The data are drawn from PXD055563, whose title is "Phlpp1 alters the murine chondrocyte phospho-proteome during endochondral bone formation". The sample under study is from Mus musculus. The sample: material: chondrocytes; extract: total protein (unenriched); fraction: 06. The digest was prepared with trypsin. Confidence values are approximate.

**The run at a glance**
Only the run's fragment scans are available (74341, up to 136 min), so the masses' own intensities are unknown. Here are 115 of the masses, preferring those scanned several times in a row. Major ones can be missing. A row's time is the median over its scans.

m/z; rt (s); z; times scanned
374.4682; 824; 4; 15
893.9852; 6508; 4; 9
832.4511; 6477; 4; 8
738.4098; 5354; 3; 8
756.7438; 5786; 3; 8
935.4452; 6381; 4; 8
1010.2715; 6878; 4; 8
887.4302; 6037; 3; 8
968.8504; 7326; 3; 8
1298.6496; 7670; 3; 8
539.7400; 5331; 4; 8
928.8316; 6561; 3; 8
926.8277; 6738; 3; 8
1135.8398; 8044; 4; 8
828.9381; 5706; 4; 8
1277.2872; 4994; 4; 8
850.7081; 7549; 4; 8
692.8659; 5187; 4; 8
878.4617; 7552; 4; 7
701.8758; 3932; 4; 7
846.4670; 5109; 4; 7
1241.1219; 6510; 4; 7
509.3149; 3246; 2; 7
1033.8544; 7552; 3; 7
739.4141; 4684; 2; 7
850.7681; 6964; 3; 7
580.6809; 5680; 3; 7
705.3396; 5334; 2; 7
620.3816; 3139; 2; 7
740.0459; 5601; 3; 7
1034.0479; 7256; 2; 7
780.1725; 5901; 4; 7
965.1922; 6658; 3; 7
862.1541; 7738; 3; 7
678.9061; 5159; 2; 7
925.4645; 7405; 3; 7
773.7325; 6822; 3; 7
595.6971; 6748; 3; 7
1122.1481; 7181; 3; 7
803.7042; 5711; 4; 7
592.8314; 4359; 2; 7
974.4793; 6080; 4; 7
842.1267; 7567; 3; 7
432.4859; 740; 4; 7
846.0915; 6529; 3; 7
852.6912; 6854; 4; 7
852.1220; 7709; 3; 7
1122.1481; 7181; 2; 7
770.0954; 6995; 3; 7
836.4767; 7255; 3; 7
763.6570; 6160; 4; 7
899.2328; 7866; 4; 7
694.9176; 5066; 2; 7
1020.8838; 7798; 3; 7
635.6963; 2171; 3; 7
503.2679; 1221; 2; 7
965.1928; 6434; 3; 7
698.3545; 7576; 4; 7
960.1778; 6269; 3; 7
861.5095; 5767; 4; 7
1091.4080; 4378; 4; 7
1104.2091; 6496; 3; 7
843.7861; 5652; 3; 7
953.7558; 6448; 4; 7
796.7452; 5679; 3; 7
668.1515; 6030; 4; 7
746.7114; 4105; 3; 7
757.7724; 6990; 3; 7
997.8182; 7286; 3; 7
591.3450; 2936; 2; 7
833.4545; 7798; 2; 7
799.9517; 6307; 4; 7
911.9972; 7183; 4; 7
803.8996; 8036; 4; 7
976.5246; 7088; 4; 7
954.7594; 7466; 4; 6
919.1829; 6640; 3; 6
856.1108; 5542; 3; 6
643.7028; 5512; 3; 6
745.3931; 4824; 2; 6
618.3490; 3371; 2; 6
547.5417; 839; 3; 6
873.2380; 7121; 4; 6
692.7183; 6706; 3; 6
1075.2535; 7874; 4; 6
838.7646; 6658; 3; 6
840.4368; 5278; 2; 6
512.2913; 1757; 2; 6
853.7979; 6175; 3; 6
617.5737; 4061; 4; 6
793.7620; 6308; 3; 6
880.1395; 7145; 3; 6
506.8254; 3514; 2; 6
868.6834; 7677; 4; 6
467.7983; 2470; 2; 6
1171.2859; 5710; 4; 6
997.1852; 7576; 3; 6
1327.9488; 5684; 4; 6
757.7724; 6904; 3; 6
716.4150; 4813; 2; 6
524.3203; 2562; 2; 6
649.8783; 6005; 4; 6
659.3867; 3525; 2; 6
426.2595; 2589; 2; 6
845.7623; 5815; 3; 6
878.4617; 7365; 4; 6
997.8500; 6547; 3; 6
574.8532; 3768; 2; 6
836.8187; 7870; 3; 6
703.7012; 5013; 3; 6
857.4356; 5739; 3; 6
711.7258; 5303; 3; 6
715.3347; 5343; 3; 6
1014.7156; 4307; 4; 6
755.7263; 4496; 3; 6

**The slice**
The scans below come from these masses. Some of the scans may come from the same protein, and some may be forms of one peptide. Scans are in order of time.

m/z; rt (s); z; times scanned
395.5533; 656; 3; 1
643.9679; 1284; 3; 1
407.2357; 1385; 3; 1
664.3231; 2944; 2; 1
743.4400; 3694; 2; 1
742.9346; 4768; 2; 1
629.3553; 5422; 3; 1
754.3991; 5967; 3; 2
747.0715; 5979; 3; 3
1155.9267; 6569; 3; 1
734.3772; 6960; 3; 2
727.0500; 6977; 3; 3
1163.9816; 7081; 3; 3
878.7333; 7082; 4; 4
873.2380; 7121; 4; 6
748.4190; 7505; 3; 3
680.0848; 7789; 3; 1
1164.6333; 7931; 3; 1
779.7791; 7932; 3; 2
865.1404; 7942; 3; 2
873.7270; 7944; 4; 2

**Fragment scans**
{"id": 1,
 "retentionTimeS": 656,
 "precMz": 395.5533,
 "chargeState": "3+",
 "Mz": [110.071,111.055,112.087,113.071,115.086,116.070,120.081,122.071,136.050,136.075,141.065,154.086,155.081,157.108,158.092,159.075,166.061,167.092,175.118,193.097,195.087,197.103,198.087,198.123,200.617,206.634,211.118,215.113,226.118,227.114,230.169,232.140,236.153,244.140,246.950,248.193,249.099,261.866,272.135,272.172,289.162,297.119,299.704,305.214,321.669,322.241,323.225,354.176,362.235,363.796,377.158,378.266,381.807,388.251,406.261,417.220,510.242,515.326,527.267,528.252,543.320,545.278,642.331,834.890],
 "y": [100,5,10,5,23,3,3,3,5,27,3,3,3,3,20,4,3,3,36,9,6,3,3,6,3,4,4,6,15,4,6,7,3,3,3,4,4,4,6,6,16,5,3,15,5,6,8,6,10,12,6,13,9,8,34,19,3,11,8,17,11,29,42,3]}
Assigned peaks: 110.071: immonium H | 112.087: immonium R-NH3 | 157.108: y1-H2O | 158.092: y1-NH3 | 175.118: y1 | 198.123: PQ-CO internal | 215.113: y2-NH3 | 226.118: PQ internal | 232.140: y2 | 272.135: y3-NH3 | 289.162: y3 | 305.214: cleaved tag | 321.669: y6^2 | 354.176: PQQ internal | 378.266: a1 | 406.261: b1 | 417.220: y4 | 515.326: a2 | 528.252: y5-NH3 | 543.320: b2 | 545.278: y5 | 642.331: y6
Leading candidate: [+304.2071]-THPQQGGR (99%)

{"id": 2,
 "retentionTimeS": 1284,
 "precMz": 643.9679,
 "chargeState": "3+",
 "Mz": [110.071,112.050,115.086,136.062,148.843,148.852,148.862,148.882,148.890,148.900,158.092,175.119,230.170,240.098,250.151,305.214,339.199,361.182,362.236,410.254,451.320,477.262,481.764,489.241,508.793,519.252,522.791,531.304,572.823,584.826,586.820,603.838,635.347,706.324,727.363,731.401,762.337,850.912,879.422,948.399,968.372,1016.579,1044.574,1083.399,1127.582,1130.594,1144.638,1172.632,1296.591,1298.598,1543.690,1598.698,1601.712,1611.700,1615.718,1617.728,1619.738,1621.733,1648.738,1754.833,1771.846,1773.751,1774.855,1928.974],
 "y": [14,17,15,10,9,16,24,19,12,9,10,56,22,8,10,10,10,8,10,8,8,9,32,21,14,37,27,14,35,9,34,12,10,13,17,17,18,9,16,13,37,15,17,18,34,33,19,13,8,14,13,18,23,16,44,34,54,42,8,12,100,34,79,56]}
Assigned peaks: 158.092: y1-NH3 | 175.119: y1 | 305.214: cleaved tag | 339.199: b3^2 | 481.764: b6^2 | 519.252: y4 | 706.324: b10^2 | 731.401: b4-NH3 | 968.372: y8 | 1083.399: y9
Leading candidate: [+304.2071]-RSEAVDSC[+57.0215]SDSQER (90%)

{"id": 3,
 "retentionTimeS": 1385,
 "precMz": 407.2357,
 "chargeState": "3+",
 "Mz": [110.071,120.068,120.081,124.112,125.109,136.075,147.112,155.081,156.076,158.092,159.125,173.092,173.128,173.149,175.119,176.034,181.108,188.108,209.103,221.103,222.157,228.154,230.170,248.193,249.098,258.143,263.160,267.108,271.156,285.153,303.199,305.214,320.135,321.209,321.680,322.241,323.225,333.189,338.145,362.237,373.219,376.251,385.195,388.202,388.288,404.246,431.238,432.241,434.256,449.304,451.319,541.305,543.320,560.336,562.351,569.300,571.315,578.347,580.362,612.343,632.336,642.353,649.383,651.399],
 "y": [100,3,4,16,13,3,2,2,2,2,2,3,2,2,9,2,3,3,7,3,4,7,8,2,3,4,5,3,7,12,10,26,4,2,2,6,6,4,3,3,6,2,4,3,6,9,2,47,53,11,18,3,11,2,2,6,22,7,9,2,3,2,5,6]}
Assigned peaks: none made
Leading candidate: no peptide assigned

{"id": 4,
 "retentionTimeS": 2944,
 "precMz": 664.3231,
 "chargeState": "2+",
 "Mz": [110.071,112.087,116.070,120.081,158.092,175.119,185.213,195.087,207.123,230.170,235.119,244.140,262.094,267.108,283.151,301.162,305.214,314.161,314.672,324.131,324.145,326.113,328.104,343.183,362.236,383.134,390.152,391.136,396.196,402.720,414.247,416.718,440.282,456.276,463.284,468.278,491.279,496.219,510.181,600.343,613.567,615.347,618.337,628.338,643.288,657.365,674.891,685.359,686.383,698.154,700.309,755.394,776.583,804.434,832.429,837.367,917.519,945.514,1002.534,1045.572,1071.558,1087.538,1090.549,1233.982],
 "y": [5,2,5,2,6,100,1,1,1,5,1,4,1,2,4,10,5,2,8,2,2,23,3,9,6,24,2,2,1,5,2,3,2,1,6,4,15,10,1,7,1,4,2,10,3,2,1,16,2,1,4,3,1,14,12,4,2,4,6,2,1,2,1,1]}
Assigned peaks: 110.071: immonium H | 112.087: immonium R-NH3 | 120.081: immonium F | 158.092: y1-NH3 | 175.119: y1 | 195.087: HG internal | 267.108: EH internal | 305.214: cleaved tag | 324.131: EHG internal | 326.113: y2 | 343.183: b4^2 | 362.236: b1 | 383.134: y3 | 416.718: b5^2 | 463.284: a2 | 491.279: b2 | 496.219: y4 | 600.343: a3 | 628.338: b3 | 643.288: y5 | 657.365: a4 | 685.359: b4 | 700.309: y6 | 804.434: a5 | 832.429: b5 | 837.367: y7 | 917.519: a6 | 945.514: b6 | 1002.534: b7
Leading candidate: [+304.2071]-GEHGFIGC[+47.9847]R (90%)

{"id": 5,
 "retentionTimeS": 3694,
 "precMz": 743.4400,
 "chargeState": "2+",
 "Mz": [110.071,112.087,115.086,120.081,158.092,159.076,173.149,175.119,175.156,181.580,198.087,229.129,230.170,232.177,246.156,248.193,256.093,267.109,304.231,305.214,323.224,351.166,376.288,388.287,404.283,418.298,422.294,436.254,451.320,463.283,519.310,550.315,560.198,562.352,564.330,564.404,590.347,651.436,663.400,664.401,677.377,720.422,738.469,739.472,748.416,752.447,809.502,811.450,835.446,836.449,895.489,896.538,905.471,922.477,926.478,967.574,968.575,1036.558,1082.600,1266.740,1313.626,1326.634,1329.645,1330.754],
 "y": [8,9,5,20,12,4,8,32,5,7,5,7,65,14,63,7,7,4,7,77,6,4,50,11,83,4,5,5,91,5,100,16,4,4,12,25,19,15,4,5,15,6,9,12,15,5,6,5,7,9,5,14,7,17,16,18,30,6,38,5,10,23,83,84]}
Assigned peaks: 159.076: AS internal | 305.214: cleaved tag | 376.288: a1 | 404.283: b1 | 451.320: y1 | 519.310: b2 | 562.352: a3 | 564.404: y2 | 590.347: b3 | 651.436: y3 | 677.377: b4 | 720.422: a5 | 738.469: y4 | 748.416: b5 | 809.502: y5 | 835.446: b6 | 896.538: y6 | 922.477: b7 | 967.574: y7 | 1082.600: y8
Leading candidate: [+304.2071]-VN[+0.9840]ASASSLK[+304.2071] (99%)

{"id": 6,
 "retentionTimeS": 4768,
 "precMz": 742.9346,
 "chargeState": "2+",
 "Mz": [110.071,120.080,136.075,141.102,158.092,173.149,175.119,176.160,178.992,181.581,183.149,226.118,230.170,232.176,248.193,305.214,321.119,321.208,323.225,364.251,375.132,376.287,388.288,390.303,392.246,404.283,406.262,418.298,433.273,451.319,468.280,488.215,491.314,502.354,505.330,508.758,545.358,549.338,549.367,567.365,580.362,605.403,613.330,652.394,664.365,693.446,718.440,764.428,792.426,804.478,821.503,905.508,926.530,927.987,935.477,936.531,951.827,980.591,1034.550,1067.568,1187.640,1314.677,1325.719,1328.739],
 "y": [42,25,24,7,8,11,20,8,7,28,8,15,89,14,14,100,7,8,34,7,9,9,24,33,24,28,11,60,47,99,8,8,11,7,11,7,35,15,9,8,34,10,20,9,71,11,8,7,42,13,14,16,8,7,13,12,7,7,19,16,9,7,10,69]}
Assigned peaks: 305.214: cleaved tag | 375.132: MDQ internal | 390.303: a1 | 418.298: b1 | 451.319: y1 | 488.215: MDQI internal | 549.338: b2 | 580.362: y2 | 664.365: b3 | 693.446: y3 | 764.428: a4 | 792.426: b4 | 804.478: y4-NH3 | 821.503: y4 | 905.508: b5 | 936.531: y5 | 1034.550: b6 | 1067.568: y6
Leading candidate: [+304.2071]-IMDQIEK[+304.2071] (99%)

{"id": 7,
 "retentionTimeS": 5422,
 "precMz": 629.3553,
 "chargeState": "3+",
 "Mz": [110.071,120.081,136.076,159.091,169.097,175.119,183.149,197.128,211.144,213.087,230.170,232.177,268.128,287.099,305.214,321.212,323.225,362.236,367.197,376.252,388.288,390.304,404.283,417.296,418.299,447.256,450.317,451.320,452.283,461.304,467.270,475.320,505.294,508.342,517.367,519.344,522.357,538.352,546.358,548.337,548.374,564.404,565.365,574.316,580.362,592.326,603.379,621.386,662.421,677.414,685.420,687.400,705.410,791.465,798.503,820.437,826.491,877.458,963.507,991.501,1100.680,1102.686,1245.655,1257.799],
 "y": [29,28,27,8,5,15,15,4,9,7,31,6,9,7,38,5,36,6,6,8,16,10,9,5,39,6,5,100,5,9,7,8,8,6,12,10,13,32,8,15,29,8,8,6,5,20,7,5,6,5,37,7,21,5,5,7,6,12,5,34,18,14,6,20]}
Assigned peaks: none made
Leading candidate: none found

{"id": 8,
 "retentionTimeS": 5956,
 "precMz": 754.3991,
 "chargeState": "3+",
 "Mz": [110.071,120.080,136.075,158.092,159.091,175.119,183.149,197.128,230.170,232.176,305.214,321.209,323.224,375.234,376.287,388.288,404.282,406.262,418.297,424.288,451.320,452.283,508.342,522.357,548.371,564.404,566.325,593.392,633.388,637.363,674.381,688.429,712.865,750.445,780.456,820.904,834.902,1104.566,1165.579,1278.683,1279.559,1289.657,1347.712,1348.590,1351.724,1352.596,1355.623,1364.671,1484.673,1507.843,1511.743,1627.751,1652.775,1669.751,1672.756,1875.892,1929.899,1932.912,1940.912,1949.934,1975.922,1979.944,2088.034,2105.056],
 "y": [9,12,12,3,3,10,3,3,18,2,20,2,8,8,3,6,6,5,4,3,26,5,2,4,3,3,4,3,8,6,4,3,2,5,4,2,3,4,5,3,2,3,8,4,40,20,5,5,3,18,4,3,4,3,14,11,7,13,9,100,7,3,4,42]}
Assigned peaks: 120.080: immonium F | 136.075: immonium Y | 305.214: cleaved tag | 424.288: a1 | 451.320: y1 | 452.283: b1 | 522.357: y2 | 566.325: b2 | 593.392: y3 | 637.363: b3 | 750.445: b4 | 1165.579: y8 | 1364.671: y10 | 1511.743: y11
Leading candidate: [+304.2071]-FNALFAQGNYSEAAK[+304.2071] with a sodium ion in place of a proton (+21.982 Da); the site is not settled (75%)

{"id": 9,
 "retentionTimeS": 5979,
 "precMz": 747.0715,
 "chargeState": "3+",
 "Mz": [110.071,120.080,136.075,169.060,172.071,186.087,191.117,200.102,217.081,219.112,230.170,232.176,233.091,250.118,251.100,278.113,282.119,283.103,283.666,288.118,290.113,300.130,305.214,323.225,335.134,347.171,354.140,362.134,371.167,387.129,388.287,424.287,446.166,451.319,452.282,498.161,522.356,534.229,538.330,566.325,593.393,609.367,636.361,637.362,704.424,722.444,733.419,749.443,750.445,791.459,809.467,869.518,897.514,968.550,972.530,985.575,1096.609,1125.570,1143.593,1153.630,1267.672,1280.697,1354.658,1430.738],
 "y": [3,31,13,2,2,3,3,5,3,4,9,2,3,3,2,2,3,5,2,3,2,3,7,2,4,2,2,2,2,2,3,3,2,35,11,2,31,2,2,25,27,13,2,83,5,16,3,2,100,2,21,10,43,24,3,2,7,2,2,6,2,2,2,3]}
Assigned peaks: 120.080: immonium F | 136.075: immonium Y | 172.071: GN internal | 186.087: NA internal | 191.117: FA-CO internal | 200.102: AQ internal | 217.081: SE internal | 219.112: FA internal | 233.091: YS-H2O internal | 250.118: NY-CO internal | 251.100: YS internal | 278.113: NY internal | 288.118: SEA internal | 300.130: QGN internal | 305.214: cleaved tag | 335.134: GNY internal | 347.171: FAQ internal | 371.167: AQGN internal | 424.287: a1 | 451.319: y1 | 452.282: b1 | 522.356: y2 | 538.330: a2 | 566.325: b2 | 593.393: y3 | 609.367: a3 | 637.362: b3 | 704.424: y4-H2O | 733.419: b4-NH3 | 750.445: b4 | 791.459: y5-H2O | 809.467: y5 | 869.518: a5 | 897.514: b5 | 968.550: b6 | 972.530: y6 | 1096.609: b7 | 1143.593: y8 | 1153.630: b8 | 1267.672: b9 | 1430.738: b10
Leading candidate: [+304.2071]-FNALFAQGNYSEAAK[+304.2071] (99%)

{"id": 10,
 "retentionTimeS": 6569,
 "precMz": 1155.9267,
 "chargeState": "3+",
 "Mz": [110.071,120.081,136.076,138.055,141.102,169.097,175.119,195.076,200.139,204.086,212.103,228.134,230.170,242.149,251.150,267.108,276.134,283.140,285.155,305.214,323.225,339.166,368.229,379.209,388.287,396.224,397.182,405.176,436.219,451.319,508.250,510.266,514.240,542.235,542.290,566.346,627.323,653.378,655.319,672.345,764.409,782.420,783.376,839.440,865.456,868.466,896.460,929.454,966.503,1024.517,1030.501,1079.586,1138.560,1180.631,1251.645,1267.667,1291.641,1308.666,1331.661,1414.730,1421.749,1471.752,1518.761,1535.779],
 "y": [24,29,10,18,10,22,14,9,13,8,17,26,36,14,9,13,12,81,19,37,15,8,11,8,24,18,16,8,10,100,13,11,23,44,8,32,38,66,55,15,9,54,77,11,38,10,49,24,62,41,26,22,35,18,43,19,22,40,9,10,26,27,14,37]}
Assigned peaks: 110.071: immonium H | 120.081: immonium F | 141.102: PA-CO internal | 169.097: PA internal | 200.139: NL-CO internal | 212.103: NP internal | 228.134: NL internal | 242.149: LQ internal | 251.150: HL internal | 267.108: EH internal | 276.134: b2 | 283.140: NPA internal | 285.155: NLG internal | 305.214: cleaved tag | 379.209: HLQ internal | 396.224: INPA internal | 397.182: NPAN internal | 405.176: b3 | 451.319: y1 | 508.250: QEHL internal | 514.240: a4 | 542.235: b4 | 566.346: y2 | 627.323: a5 | 653.378: y3 | 655.319: b5 | 764.409: y4-H2O | 782.420: y4 | 783.376: b6 | 865.456: y5-CH4SO | 868.466: a7 | 896.460: b7 | 929.454: y5 | 966.503: y6-CH4SO | 1024.517: b8 | 1030.501: y6 | 1079.586: y7-CH4SO | 1138.560: b9 | 1180.631: y8-CH4SO | 1251.645: b10 | 1267.667: y9-CH4SO | 1291.641: b11-NH3 | 1308.666: b11 | 1331.661: y9 | 1414.730: y10-CH4SO | 1421.749: b12 | 1471.752: y11-CH4SO | 1518.761: b13-NH3
Leading candidate: FQEHLQLQNLGINPANIGFSTLTM[+15.9949]ESDK[+304.2071] (99%)

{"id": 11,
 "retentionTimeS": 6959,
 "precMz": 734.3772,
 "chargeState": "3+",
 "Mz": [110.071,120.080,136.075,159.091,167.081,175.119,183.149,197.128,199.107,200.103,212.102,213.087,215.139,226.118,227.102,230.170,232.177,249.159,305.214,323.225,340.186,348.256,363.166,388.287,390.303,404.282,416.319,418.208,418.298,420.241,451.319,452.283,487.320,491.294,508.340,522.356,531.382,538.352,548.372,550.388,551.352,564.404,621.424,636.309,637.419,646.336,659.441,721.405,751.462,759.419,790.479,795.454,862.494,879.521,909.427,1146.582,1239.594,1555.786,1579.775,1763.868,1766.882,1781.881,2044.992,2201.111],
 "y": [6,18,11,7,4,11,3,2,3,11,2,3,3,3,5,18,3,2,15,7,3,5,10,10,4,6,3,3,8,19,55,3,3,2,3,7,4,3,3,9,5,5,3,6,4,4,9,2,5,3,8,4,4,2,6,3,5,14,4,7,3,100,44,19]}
Assigned peaks: 136.075: immonium Y | 159.091: immonium W | 175.119: y1 | 305.214: cleaved tag | 340.186: PEL internal | 418.208: y3-NH3 | 420.241: b1 | 636.309: y5 | 646.336: b3 | 759.419: b4 | 1239.594: y11-NH3 | 1555.786: y13 | 1763.868: y15-H2O | 1766.882: b13 | 1781.881: y15 | 2201.111: precursor
Leading candidate: [+304.2071]-DPELWGSVLLESNPYR, carrying a sodium ion in place of a proton (+21.982 Da) at an undetermined site (35%)

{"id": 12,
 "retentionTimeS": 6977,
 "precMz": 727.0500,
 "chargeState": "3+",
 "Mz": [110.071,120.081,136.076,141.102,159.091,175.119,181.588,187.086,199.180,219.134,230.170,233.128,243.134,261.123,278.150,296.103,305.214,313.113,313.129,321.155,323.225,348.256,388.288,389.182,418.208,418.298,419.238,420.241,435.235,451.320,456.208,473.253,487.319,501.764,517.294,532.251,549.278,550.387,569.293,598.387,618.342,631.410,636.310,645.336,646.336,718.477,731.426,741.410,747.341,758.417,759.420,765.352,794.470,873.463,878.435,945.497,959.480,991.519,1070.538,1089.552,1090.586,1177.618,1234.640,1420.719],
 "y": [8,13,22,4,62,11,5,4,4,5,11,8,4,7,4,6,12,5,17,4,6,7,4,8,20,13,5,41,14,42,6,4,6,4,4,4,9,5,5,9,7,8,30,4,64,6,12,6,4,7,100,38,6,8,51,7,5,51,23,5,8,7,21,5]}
Assigned peaks: 136.076: immonium Y | 159.091: immonium W | 175.119: y1 | 233.128: PY-CO internal | 243.134: EL internal | 261.123: PY internal | 305.214: cleaved tag | 321.155: y2-NH3 | 418.208: y3-NH3 | 420.241: b1 | 435.235: y3 | 517.294: b2 | 532.251: y4-NH3 | 549.278: y4 | 618.342: a3 | 636.310: y5 | 646.336: b3 | 731.426: a4 | 741.410: b4-H2O | 747.341: y6-H2O | 759.420: b4 | 765.352: y6 | 878.435: y7 | 945.497: b5 | 991.519: y8 | 1089.552: b7 | 1090.586: y9 | 1177.618: y10 | 1234.640: y11 | 1420.719: y12
Leading candidate: [+304.2071]-DPELWGSVLLESNPYR (99%)

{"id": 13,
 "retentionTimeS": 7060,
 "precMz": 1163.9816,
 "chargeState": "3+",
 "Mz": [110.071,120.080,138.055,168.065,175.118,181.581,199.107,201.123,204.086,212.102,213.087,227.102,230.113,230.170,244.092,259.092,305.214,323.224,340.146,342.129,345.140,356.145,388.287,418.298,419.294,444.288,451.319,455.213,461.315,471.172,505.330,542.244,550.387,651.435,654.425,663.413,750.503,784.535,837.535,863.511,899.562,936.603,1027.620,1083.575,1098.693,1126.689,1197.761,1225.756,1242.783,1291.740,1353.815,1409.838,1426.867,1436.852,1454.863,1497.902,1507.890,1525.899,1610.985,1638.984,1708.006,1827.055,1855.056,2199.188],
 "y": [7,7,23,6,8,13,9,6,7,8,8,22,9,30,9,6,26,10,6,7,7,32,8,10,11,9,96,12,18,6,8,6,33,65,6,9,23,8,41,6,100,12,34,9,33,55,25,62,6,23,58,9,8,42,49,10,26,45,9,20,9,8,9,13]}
Assigned peaks: 199.107: PE-CO internal | 201.123: LS internal | 212.102: QT-H2O internal | 213.087: DP internal | 227.102: PE internal | 230.113: QT internal | 244.092: DQ internal | 259.092: EE internal | 305.214: cleaved tag | 342.129: DPE internal | 345.140: TQD internal | 356.145: PEE internal | 451.319: y1 | 455.213: PEEV internal | 461.315: b1 | 471.172: DPEE internal | 542.244: PEEVS internal | 550.387: y2 | 651.435: y3 | 654.425: b3-NH3 | 750.503: y4 | 784.535: b4 | 837.535: y5 | 863.511: b13^2 | 899.562: b5 | 936.603: y6 | 1027.620: b6 | 1098.693: a7 | 1126.689: b7 | 1197.761: a8 | 1225.756: b8 | 1291.740: y9 | 1353.815: b9 | 1426.867: a10 | 1436.852: b10-H2O | 1454.863: b10 | 1497.902: a11 | 1507.890: b11-H2O | 1525.899: b11 | 1610.985: a12 | 1638.984: b12 | 1708.006: b13-H2O | 1827.055: a14 | 1855.056: b14 | 2199.188: b17
Leading candidate: [+304.2071]-RPLIDQVVQTALSETQDPEEVSVTVK[+304.2071] (99%)

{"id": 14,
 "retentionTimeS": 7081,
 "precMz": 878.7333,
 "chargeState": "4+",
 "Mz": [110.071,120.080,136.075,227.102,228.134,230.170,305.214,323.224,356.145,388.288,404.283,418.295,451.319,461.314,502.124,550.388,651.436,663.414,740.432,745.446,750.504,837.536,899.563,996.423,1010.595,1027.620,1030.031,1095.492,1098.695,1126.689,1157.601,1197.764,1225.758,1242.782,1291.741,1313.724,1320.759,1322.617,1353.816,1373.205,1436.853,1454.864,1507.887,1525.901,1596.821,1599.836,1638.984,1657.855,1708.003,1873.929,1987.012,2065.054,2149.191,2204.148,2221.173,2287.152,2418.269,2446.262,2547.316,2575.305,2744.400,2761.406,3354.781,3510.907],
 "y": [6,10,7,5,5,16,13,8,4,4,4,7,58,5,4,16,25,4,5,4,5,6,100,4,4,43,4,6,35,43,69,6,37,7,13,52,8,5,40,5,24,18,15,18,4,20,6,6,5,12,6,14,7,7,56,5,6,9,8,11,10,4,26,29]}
Compared with scan 13, this peptide measures about 21.98 Da heavier. Shared peaks include that scan's b11, b12, y1, y2, y3, y4, y5 and y9. Shifted by that mass: scan 13's b17 to 2221.173.
Assigned peaks: 227.102: PE internal | 228.134: QV internal | 305.214: cleaved tag | 356.145: PEE internal | 451.319: y1 | 461.314: b1 | 550.388: y2 | 651.436: y3 | 750.504: y4 | 837.536: y5 | 899.563: b5 | 1010.595: b6-NH3 | 1027.620: b6 | 1098.695: a7 | 1126.689: b7 | 1197.764: a8 | 1225.758: b8 | 1291.741: y9 | 1353.816: b9 | 1373.205: b22-NH3^2 | 1436.853: b10-H2O | 1454.864: b10 | 1507.887: b11-H2O | 1525.901: b11 | 1638.984: b12 | 1657.855: y12 | 1708.003: b13-H2O | 1873.929: y14 | 1987.012: y15 | 2204.148: b17-NH3 | 2221.173: b17 | 2287.152: y18 | 2744.400: b22-H2O
Leading candidate: [+304.2071]-RPLIDQVVQTALSETQDPEEVSVTVK[+304.2071] with a sodium ion in place of a proton (+21.982 Da) (unlocalised) (90%)

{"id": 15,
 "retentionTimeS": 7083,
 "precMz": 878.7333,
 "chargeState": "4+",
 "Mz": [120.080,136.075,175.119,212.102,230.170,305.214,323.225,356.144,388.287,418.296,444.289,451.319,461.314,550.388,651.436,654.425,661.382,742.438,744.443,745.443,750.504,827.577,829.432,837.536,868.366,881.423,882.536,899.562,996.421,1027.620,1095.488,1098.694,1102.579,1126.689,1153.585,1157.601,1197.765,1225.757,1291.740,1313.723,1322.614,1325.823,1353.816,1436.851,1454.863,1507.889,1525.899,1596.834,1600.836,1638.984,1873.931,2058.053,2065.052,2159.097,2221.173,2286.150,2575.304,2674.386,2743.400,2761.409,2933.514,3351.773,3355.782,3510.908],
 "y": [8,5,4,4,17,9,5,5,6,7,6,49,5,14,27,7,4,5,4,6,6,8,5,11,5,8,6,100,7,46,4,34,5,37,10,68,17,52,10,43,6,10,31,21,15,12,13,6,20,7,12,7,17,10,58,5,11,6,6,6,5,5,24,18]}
The same precursor as scan 14 and at about the same time. A modification may sit on another residue here, which would move the fragments between the two sites. Recurring here: scan 14's b11, b12, y1, y2, y3, y4, y5 and y14.
Assigned peaks: 305.214: cleaved tag | 451.319: y1 | 461.314: b1 | 550.388: y2 | 651.436: y3 | 654.425: b3-NH3 | 750.504: y4 | 829.432: y12^2 | 837.536: y5 | 882.536: b5-NH3 | 899.562: b5 | 1027.620: b6 | 1098.694: a7 | 1126.689: b7 | 1197.765: a8 | 1225.757: b8 | 1313.723: y9 | 1325.823: a9 | 1353.816: b9 | 1436.851: b10-H2O | 1454.863: b10 | 1507.889: b11-H2O | 1525.899: b11 | 1638.984: b12 | 1873.931: y14 | 2058.053: y16 | 2159.097: y17
Leading candidate: [+304.2071]-RPLIDQVVQTALSETQDPEEVSVTVK[+304.2071], carrying a sodium ion in place of a proton (+21.982 Da) at an undetermined site (90%)

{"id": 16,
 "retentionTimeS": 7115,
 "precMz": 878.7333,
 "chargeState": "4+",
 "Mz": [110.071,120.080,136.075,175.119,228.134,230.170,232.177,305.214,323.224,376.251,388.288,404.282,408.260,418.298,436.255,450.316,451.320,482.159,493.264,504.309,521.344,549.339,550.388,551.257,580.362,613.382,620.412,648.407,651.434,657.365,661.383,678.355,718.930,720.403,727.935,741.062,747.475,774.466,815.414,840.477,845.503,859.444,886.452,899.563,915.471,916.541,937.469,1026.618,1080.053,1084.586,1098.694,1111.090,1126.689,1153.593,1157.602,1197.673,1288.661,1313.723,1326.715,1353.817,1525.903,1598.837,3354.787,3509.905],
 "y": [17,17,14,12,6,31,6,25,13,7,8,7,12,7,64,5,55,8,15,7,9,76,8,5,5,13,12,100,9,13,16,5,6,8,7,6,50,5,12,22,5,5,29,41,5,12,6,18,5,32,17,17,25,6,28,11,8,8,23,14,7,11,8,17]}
Assigned peaks: 305.214: cleaved tag | 451.320: y1 | 550.388: y2 | 613.382: b8^2 | 651.434: y3 | 657.365: y9^2 | 718.930: b10-H2O^2 | 727.935: b10^2 | 899.563: b5 | 937.469: y14^2 | 1080.053: y17^2 | 1098.694: a7 | 1126.689: b7 | 1288.661: b20^2 | 1313.723: y9 | 1353.817: b9 | 1525.903: b11
Leading candidate: [+304.2071]-RPLIDQVVQTALSETQDPEEVSVTVK[+304.2071] and a sodium ion in place of a proton (+21.982 Da), position not fixed by the fragments (40%)

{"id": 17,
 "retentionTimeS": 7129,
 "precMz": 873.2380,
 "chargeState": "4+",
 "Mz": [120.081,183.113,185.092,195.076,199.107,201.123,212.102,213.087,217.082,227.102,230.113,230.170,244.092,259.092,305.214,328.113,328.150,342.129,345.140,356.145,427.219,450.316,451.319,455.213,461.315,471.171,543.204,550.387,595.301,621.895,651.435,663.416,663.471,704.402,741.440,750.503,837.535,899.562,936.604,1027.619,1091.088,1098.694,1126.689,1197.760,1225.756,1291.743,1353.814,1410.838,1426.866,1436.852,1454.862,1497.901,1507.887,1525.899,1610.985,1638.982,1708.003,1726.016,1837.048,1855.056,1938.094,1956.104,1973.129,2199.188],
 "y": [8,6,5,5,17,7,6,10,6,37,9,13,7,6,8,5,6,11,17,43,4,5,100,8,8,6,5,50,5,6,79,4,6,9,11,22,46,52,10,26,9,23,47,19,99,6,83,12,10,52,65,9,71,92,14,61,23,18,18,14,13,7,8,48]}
Same neutral mass as scan 13, in a different charge state. Recurring here: scan 13's b17, y1, y2, y3, y4, y5, y6 and y9.
Assigned peaks: 183.113: LS-H2O internal | 185.092: DP-CO internal | 199.107: PE-CO internal | 201.123: LS internal | 212.102: QT-H2O internal | 213.087: DP internal | 217.082: SE internal | 227.102: PE internal | 230.113: QT internal | 244.092: DQ internal | 259.092: EE internal | 305.214: cleaved tag | 342.129: DPE internal | 345.140: TQD internal | 356.145: PEE internal | 451.319: y1 | 455.213: PEEV internal | 461.315: b1 | 471.171: DPEE internal | 550.387: y2 | 651.435: y3 | 750.503: y4 | 837.535: y5 | 899.562: b5 | 936.604: y6 | 1027.619: b6 | 1091.088: b17-H2O^2 | 1098.694: a7 | 1126.689: b7 | 1197.760: a8 | 1225.756: b8 | 1291.743: y9 | 1353.814: b9 | 1426.866: a10 | 1436.852: b10-H2O | 1454.862: b10 | 1497.901: a11 | 1507.887: b11-H2O | 1525.899: b11 | 1610.985: a12 | 1638.982: b12 | 1708.003: b13-H2O | 1726.016: b13 | 1837.048: b14-H2O | 1855.056: b14 | 1938.094: b15-H2O | 1956.104: b15 | 2199.188: b17
Leading candidate: [+304.2071]-RPLIDQVVQTALSETQDPEEVSVTVK[+304.2071] (99%)

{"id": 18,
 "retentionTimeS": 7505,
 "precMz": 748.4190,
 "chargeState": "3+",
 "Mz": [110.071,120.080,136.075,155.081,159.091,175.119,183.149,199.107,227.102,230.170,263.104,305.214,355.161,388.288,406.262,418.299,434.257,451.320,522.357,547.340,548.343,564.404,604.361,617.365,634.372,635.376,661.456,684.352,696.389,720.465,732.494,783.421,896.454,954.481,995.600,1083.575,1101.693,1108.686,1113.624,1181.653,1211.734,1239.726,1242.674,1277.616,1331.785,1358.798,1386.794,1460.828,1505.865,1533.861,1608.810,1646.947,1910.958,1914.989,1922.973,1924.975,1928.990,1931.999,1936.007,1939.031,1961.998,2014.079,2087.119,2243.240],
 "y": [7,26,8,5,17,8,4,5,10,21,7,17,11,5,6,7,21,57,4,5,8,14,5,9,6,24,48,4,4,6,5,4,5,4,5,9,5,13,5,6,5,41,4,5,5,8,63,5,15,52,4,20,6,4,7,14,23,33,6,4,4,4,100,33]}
Assigned peaks: 120.080: immonium F | 136.075: immonium Y | 305.214: cleaved tag | 406.262: a1 | 434.257: b1 | 451.320: y1 | 522.357: y2 | 684.352: b3 | 783.421: b4 | 1277.616: b8 | 1331.785: y9 | 1460.828: y10 | 1608.810: b11 | 2243.240: precursor
Leading candidate: [+304.2071]-ESYVETELIFALAK[+304.2071] with a sodium ion in place of a proton (+21.982 Da) (unlocalised) (90%)

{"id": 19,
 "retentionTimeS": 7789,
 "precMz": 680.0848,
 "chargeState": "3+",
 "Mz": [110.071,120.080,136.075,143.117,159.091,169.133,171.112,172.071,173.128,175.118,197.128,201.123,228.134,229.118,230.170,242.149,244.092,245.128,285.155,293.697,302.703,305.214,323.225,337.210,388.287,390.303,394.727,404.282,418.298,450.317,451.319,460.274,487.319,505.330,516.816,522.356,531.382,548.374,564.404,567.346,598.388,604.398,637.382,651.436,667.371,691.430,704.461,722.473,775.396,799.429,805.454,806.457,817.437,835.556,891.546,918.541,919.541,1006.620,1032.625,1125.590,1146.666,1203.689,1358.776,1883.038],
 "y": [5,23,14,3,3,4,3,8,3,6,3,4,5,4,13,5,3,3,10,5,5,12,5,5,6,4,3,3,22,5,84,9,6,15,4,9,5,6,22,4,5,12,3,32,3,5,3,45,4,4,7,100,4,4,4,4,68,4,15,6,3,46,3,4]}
Assigned peaks: 143.117: GI-CO internal | 171.112: GI internal | 172.071: NG internal | 173.128: SL-CO internal | 201.123: SL internal | 228.134: IN internal | 229.118: DL internal | 242.149: GIA internal | 285.155: ING internal | 305.214: cleaved tag | 390.303: a1 | 418.298: b1 | 451.319: y1 | 487.319: b2-H2O | 505.330: b2 | 564.404: y2 | 604.398: b3 | 651.436: y3 | 691.430: b4 | 704.461: y4-H2O | 722.473: y4 | 806.457: b5 | 835.556: y5 | 891.546: a6 | 919.541: b6 | 1006.620: y7 | 1032.625: b7 | 1146.666: b8 | 1203.689: b9
Leading candidate: [+304.2071]-ISVSDLINGIASLK[+304.2071] (99%)

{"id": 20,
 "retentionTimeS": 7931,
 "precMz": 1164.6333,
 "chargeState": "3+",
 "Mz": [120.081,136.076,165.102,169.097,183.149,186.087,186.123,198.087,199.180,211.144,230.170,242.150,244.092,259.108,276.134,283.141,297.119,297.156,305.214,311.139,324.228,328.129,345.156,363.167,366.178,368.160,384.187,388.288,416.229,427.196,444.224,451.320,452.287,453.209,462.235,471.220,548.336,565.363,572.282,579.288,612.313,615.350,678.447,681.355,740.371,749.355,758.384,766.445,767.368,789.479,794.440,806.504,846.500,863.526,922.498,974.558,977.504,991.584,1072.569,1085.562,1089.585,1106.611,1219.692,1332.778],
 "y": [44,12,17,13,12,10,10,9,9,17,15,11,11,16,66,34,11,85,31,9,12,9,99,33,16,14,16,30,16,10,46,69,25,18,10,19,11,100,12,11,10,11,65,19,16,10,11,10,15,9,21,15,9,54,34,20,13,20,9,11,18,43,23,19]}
Assigned peaks: 120.081: immonium F | 136.076: immonium Y | 169.097: PA internal | 183.149: PL-CO internal | 186.087: GQ internal | 211.144: PL internal | 242.150: LQ internal | 244.092: DQ internal | 259.108: b2-NH3 | 276.134: b2 | 283.141: QPG internal | 297.156: PAQ internal | 305.214: cleaved tag | 311.139: YF internal | 324.228: PLL internal | 345.156: b3-H2O | 363.167: b3 | 368.160: YFG internal | 384.187: PGQT internal | 444.224: b4-H2O | 451.320: y1 | 452.287: PLLQ internal | 462.235: b4 | 471.220: PGQTS internal | 548.336: y2-NH3 | 565.363: y2 | 579.288: PAQPGQ internal | 612.313: b6-H2O | 615.350: PLLQY internal | 678.447: y3 | 740.371: b7-H2O | 758.384: b7 | 789.479: y4-NH3 | 806.504: y4 | 846.500: y5-NH3 | 863.526: y5 | 974.558: y6-NH3 | 991.584: y6 | 1089.585: y7-NH3 | 1106.611: y7 | 1219.692: y8 | 1332.778: y9
Leading candidate: FQSVPAQPGQTSPLLQYFGILLDQGQLNK[+304.2071] (90%)

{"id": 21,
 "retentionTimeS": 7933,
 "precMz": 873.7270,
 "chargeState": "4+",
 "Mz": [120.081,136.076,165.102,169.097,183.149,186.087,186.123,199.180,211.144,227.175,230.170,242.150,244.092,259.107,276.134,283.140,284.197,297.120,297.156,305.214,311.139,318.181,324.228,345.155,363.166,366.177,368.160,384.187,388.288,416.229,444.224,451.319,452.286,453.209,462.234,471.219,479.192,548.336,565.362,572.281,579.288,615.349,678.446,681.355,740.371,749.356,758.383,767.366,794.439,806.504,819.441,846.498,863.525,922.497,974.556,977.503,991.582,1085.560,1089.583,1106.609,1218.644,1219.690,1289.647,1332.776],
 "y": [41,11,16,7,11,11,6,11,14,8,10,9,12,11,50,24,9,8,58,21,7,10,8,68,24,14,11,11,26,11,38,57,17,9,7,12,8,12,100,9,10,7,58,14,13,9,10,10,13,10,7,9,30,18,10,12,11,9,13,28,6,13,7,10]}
Same neutral mass as scan 20, at another charge and at about the same time. Recurring here: scan 20's y2, y3, y4, y5, y6, y7, y8 and y9.
Assigned peaks: 120.081: immonium F | 136.076: immonium Y | 169.097: PA internal | 183.149: PL-CO internal | 186.087: GQ internal | 199.180: LL-CO internal | 211.144: PL internal | 227.175: LL internal | 242.150: LQ internal | 244.092: DQ internal | 259.107: b2-NH3 | 276.134: b2 | 283.140: QPG internal | 284.197: GIL internal | 297.156: PAQ internal | 305.214: cleaved tag | 311.139: YF internal | 318.181: FGI internal | 324.228: PLL internal | 345.155: b3-H2O | 363.166: b3 | 368.160: YFG internal | 384.187: PGQT internal | 444.224: b4-H2O | 451.319: y1 | 452.286: PLLQ internal | 462.234: b4 | 471.219: PGQTS internal | 548.336: y2-NH3 | 565.362: y2 | 579.288: PAQPGQ internal | 615.349: PLLQY internal | 678.446: y3 | 740.371: b7-H2O | 758.383: b7 | 806.504: y4 | 846.498: y5-NH3 | 863.525: y5 | 974.556: y6-NH3 | 991.582: y6 | 1089.583: y7-NH3 | 1106.609: y7 | 1219.690: y8 | 1332.776: y9
Leading candidate: FQSVPAQPGQTSPLLQYFGILLDQGQLNK[+304.2071] (90%)

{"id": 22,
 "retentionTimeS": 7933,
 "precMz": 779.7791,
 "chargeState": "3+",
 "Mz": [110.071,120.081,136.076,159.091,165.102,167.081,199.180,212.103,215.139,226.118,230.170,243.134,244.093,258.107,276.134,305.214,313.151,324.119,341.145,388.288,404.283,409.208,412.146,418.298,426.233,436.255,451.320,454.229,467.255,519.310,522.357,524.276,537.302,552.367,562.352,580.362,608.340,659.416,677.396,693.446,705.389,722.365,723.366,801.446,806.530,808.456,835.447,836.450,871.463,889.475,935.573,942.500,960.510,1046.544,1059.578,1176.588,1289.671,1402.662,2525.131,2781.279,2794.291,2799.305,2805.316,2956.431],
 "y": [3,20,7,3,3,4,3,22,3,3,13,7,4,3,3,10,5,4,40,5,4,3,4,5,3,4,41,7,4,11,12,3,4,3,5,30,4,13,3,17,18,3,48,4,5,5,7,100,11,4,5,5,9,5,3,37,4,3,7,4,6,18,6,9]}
Assigned peaks: 212.103: PN internal | 215.139: EL-CO internal | 243.134: EL internal | 244.093: NE internal | 305.214: cleaved tag | 341.145: PNE internal | 436.255: b1 | 451.320: y1 | 454.229: LPNE internal | 537.302: b2 | 562.352: y2-H2O | 580.362: y2 | 608.340: b3 | 693.446: y3 | 723.366: b4 | 806.530: y4 | 808.456: a5 | 836.450: b5 | 935.573: y5 | 1176.588: b8 | 1289.671: b9
Leading candidate: [+304.2071]-MTADLPNELIELLEK[+304.2071] (99%)

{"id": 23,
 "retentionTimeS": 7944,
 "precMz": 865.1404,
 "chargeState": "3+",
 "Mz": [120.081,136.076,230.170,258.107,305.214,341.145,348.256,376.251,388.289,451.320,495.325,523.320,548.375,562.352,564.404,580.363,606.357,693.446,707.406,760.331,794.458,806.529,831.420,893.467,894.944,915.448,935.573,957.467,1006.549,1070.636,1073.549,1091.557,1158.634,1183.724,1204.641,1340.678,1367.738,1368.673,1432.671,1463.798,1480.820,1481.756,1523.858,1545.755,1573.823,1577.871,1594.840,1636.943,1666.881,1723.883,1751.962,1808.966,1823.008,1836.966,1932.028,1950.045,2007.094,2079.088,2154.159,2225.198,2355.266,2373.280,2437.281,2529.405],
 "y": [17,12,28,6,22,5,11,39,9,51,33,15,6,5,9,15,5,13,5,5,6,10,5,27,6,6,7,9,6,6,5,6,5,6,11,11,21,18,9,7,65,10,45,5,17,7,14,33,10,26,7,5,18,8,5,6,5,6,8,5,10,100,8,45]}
Against scan 22, the neutral mass is about 256.08 Da heavier. The peaks in common include scan 22's y1, y2, y3, y4 and y5. Shifted by that mass: scan 22's b8 to 1432.671 (b10 here), b9 to 1545.755 (b11 here).
Assigned peaks: 120.081: immonium F | 305.214: cleaved tag | 348.256: a1 | 376.251: b1 | 451.320: y1 | 495.325: a2 | 523.320: b2 | 562.352: y2-H2O | 580.363: y2 | 606.357: b3-CH4SO | 693.446: y3 | 707.406: b4-CH4SO | 806.529: y4 | 893.467: b6-CH4SO | 935.573: y5 | 957.467: b6 | 1006.549: b7-CH4SO | 1368.673: b10-CH4SO | 1432.671: b10 | 1481.756: b11-CH4SO | 1523.858: y10 | 1545.755: b11 | 1594.840: b12-CH4SO | 1636.943: y11 | 1723.883: b13-CH4SO | 1751.962: y12 | 1823.008: y13 | 1836.966: b14-CH4SO | 1950.045: b15-CH4SO | 2007.094: y15-CH4SO | 2079.088: b16-CH4SO | 2154.159: y16-CH4SO
Leading candidate: [+304.2071]-AFM[+15.9949]TADLPNELIELLEK[+304.2071] with a sodium ion in place of a proton (+21.982 Da); the site is not settled (90%)

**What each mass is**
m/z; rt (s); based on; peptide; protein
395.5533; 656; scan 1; [+304.2071]-THPQQGGR; Ccdc9
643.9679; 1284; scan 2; [+304.2071]-RSEAVDSC[+57.0215]SDSQER; Rif1
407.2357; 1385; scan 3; unknown; -
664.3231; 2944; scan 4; [+304.2071]-GEHGFIGC[+47.9847]R; Fscn1
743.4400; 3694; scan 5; [+304.2071]-VN[+0.9840]ASASSLK[+304.2071]; Fscn1
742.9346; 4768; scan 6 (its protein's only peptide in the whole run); [+304.2071]-IMDQIEK[+304.2071]; Rabgef1 (rests on one peptide)
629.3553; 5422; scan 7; unknown; -
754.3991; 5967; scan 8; [+304.2071]-FNALFAQGNYSEAAK[+304.2071] + a sodium ion in place of a proton (+21.982 Da) (site open) (uncertain); Cltc, if the peptide is right
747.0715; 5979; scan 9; [+304.2071]-FNALFAQGNYSEAAK[+304.2071]; Cltc
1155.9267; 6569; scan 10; FQEHLQLQNLGINPANIGFSTLTM[+15.9949]ESDK[+304.2071]; Cltc
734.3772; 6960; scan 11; [+304.2071]-DPELWGSVLLESNPYR plus a sodium ion in place of a proton (+21.982 Da), site not determined (only a guess); Cltc, if the peptide is right
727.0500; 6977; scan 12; [+304.2071]-DPELWGSVLLESNPYR; Cltc
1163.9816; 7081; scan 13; [+304.2071]-RPLIDQVVQTALSETQDPEEVSVTVK[+304.2071]; Cltc
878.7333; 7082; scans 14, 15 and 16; [+304.2071]-RPLIDQVVQTALSETQDPEEVSVTVK[+304.2071] with a sodium ion in place of a proton (+21.982 Da); the site is not settled; Cltc
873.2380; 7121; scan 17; [+304.2071]-RPLIDQVVQTALSETQDPEEVSVTVK[+304.2071]; Cltc
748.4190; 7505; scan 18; [+304.2071]-ESYVETELIFALAK[+304.2071] and a sodium ion in place of a proton (+21.982 Da), position not fixed by the fragments; Cltc
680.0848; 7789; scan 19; [+304.2071]-ISVSDLINGIASLK[+304.2071]; Cd47
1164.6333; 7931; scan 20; FQSVPAQPGQTSPLLQYFGILLDQGQLNK[+304.2071]; Cltc
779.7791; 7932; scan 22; [+304.2071]-MTADLPNELIELLEK[+304.2071]; Cltc
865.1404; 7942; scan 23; [+304.2071]-AFM[+15.9949]TADLPNELIELLEK[+304.2071] with a sodium ion in place of a proton (+21.982 Da) (unlocalised); Cltc
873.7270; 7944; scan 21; FQSVPAQPGQTSPLLQYFGILLDQGQLNK[+304.2071]; Cltc

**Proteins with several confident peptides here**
- Scans 4 and 5: 2 peptides of Fascin (Fscn1, Q61553). These scans cover residues 33-41 and 390-398 of its 493 residues.
- Scans 9, 10, 12, 13, 14, 15, 17, 18, 20, 21, 22 and 23: 8 peptides of Clathrin heavy chain 1 (Cltc, Q68FD5). These scans cover residues 9-36, 368-382, 401-429, 952-1010 and 1166-1179 of its 1675 residues. Scans 8, 11 and 16 may belong here too.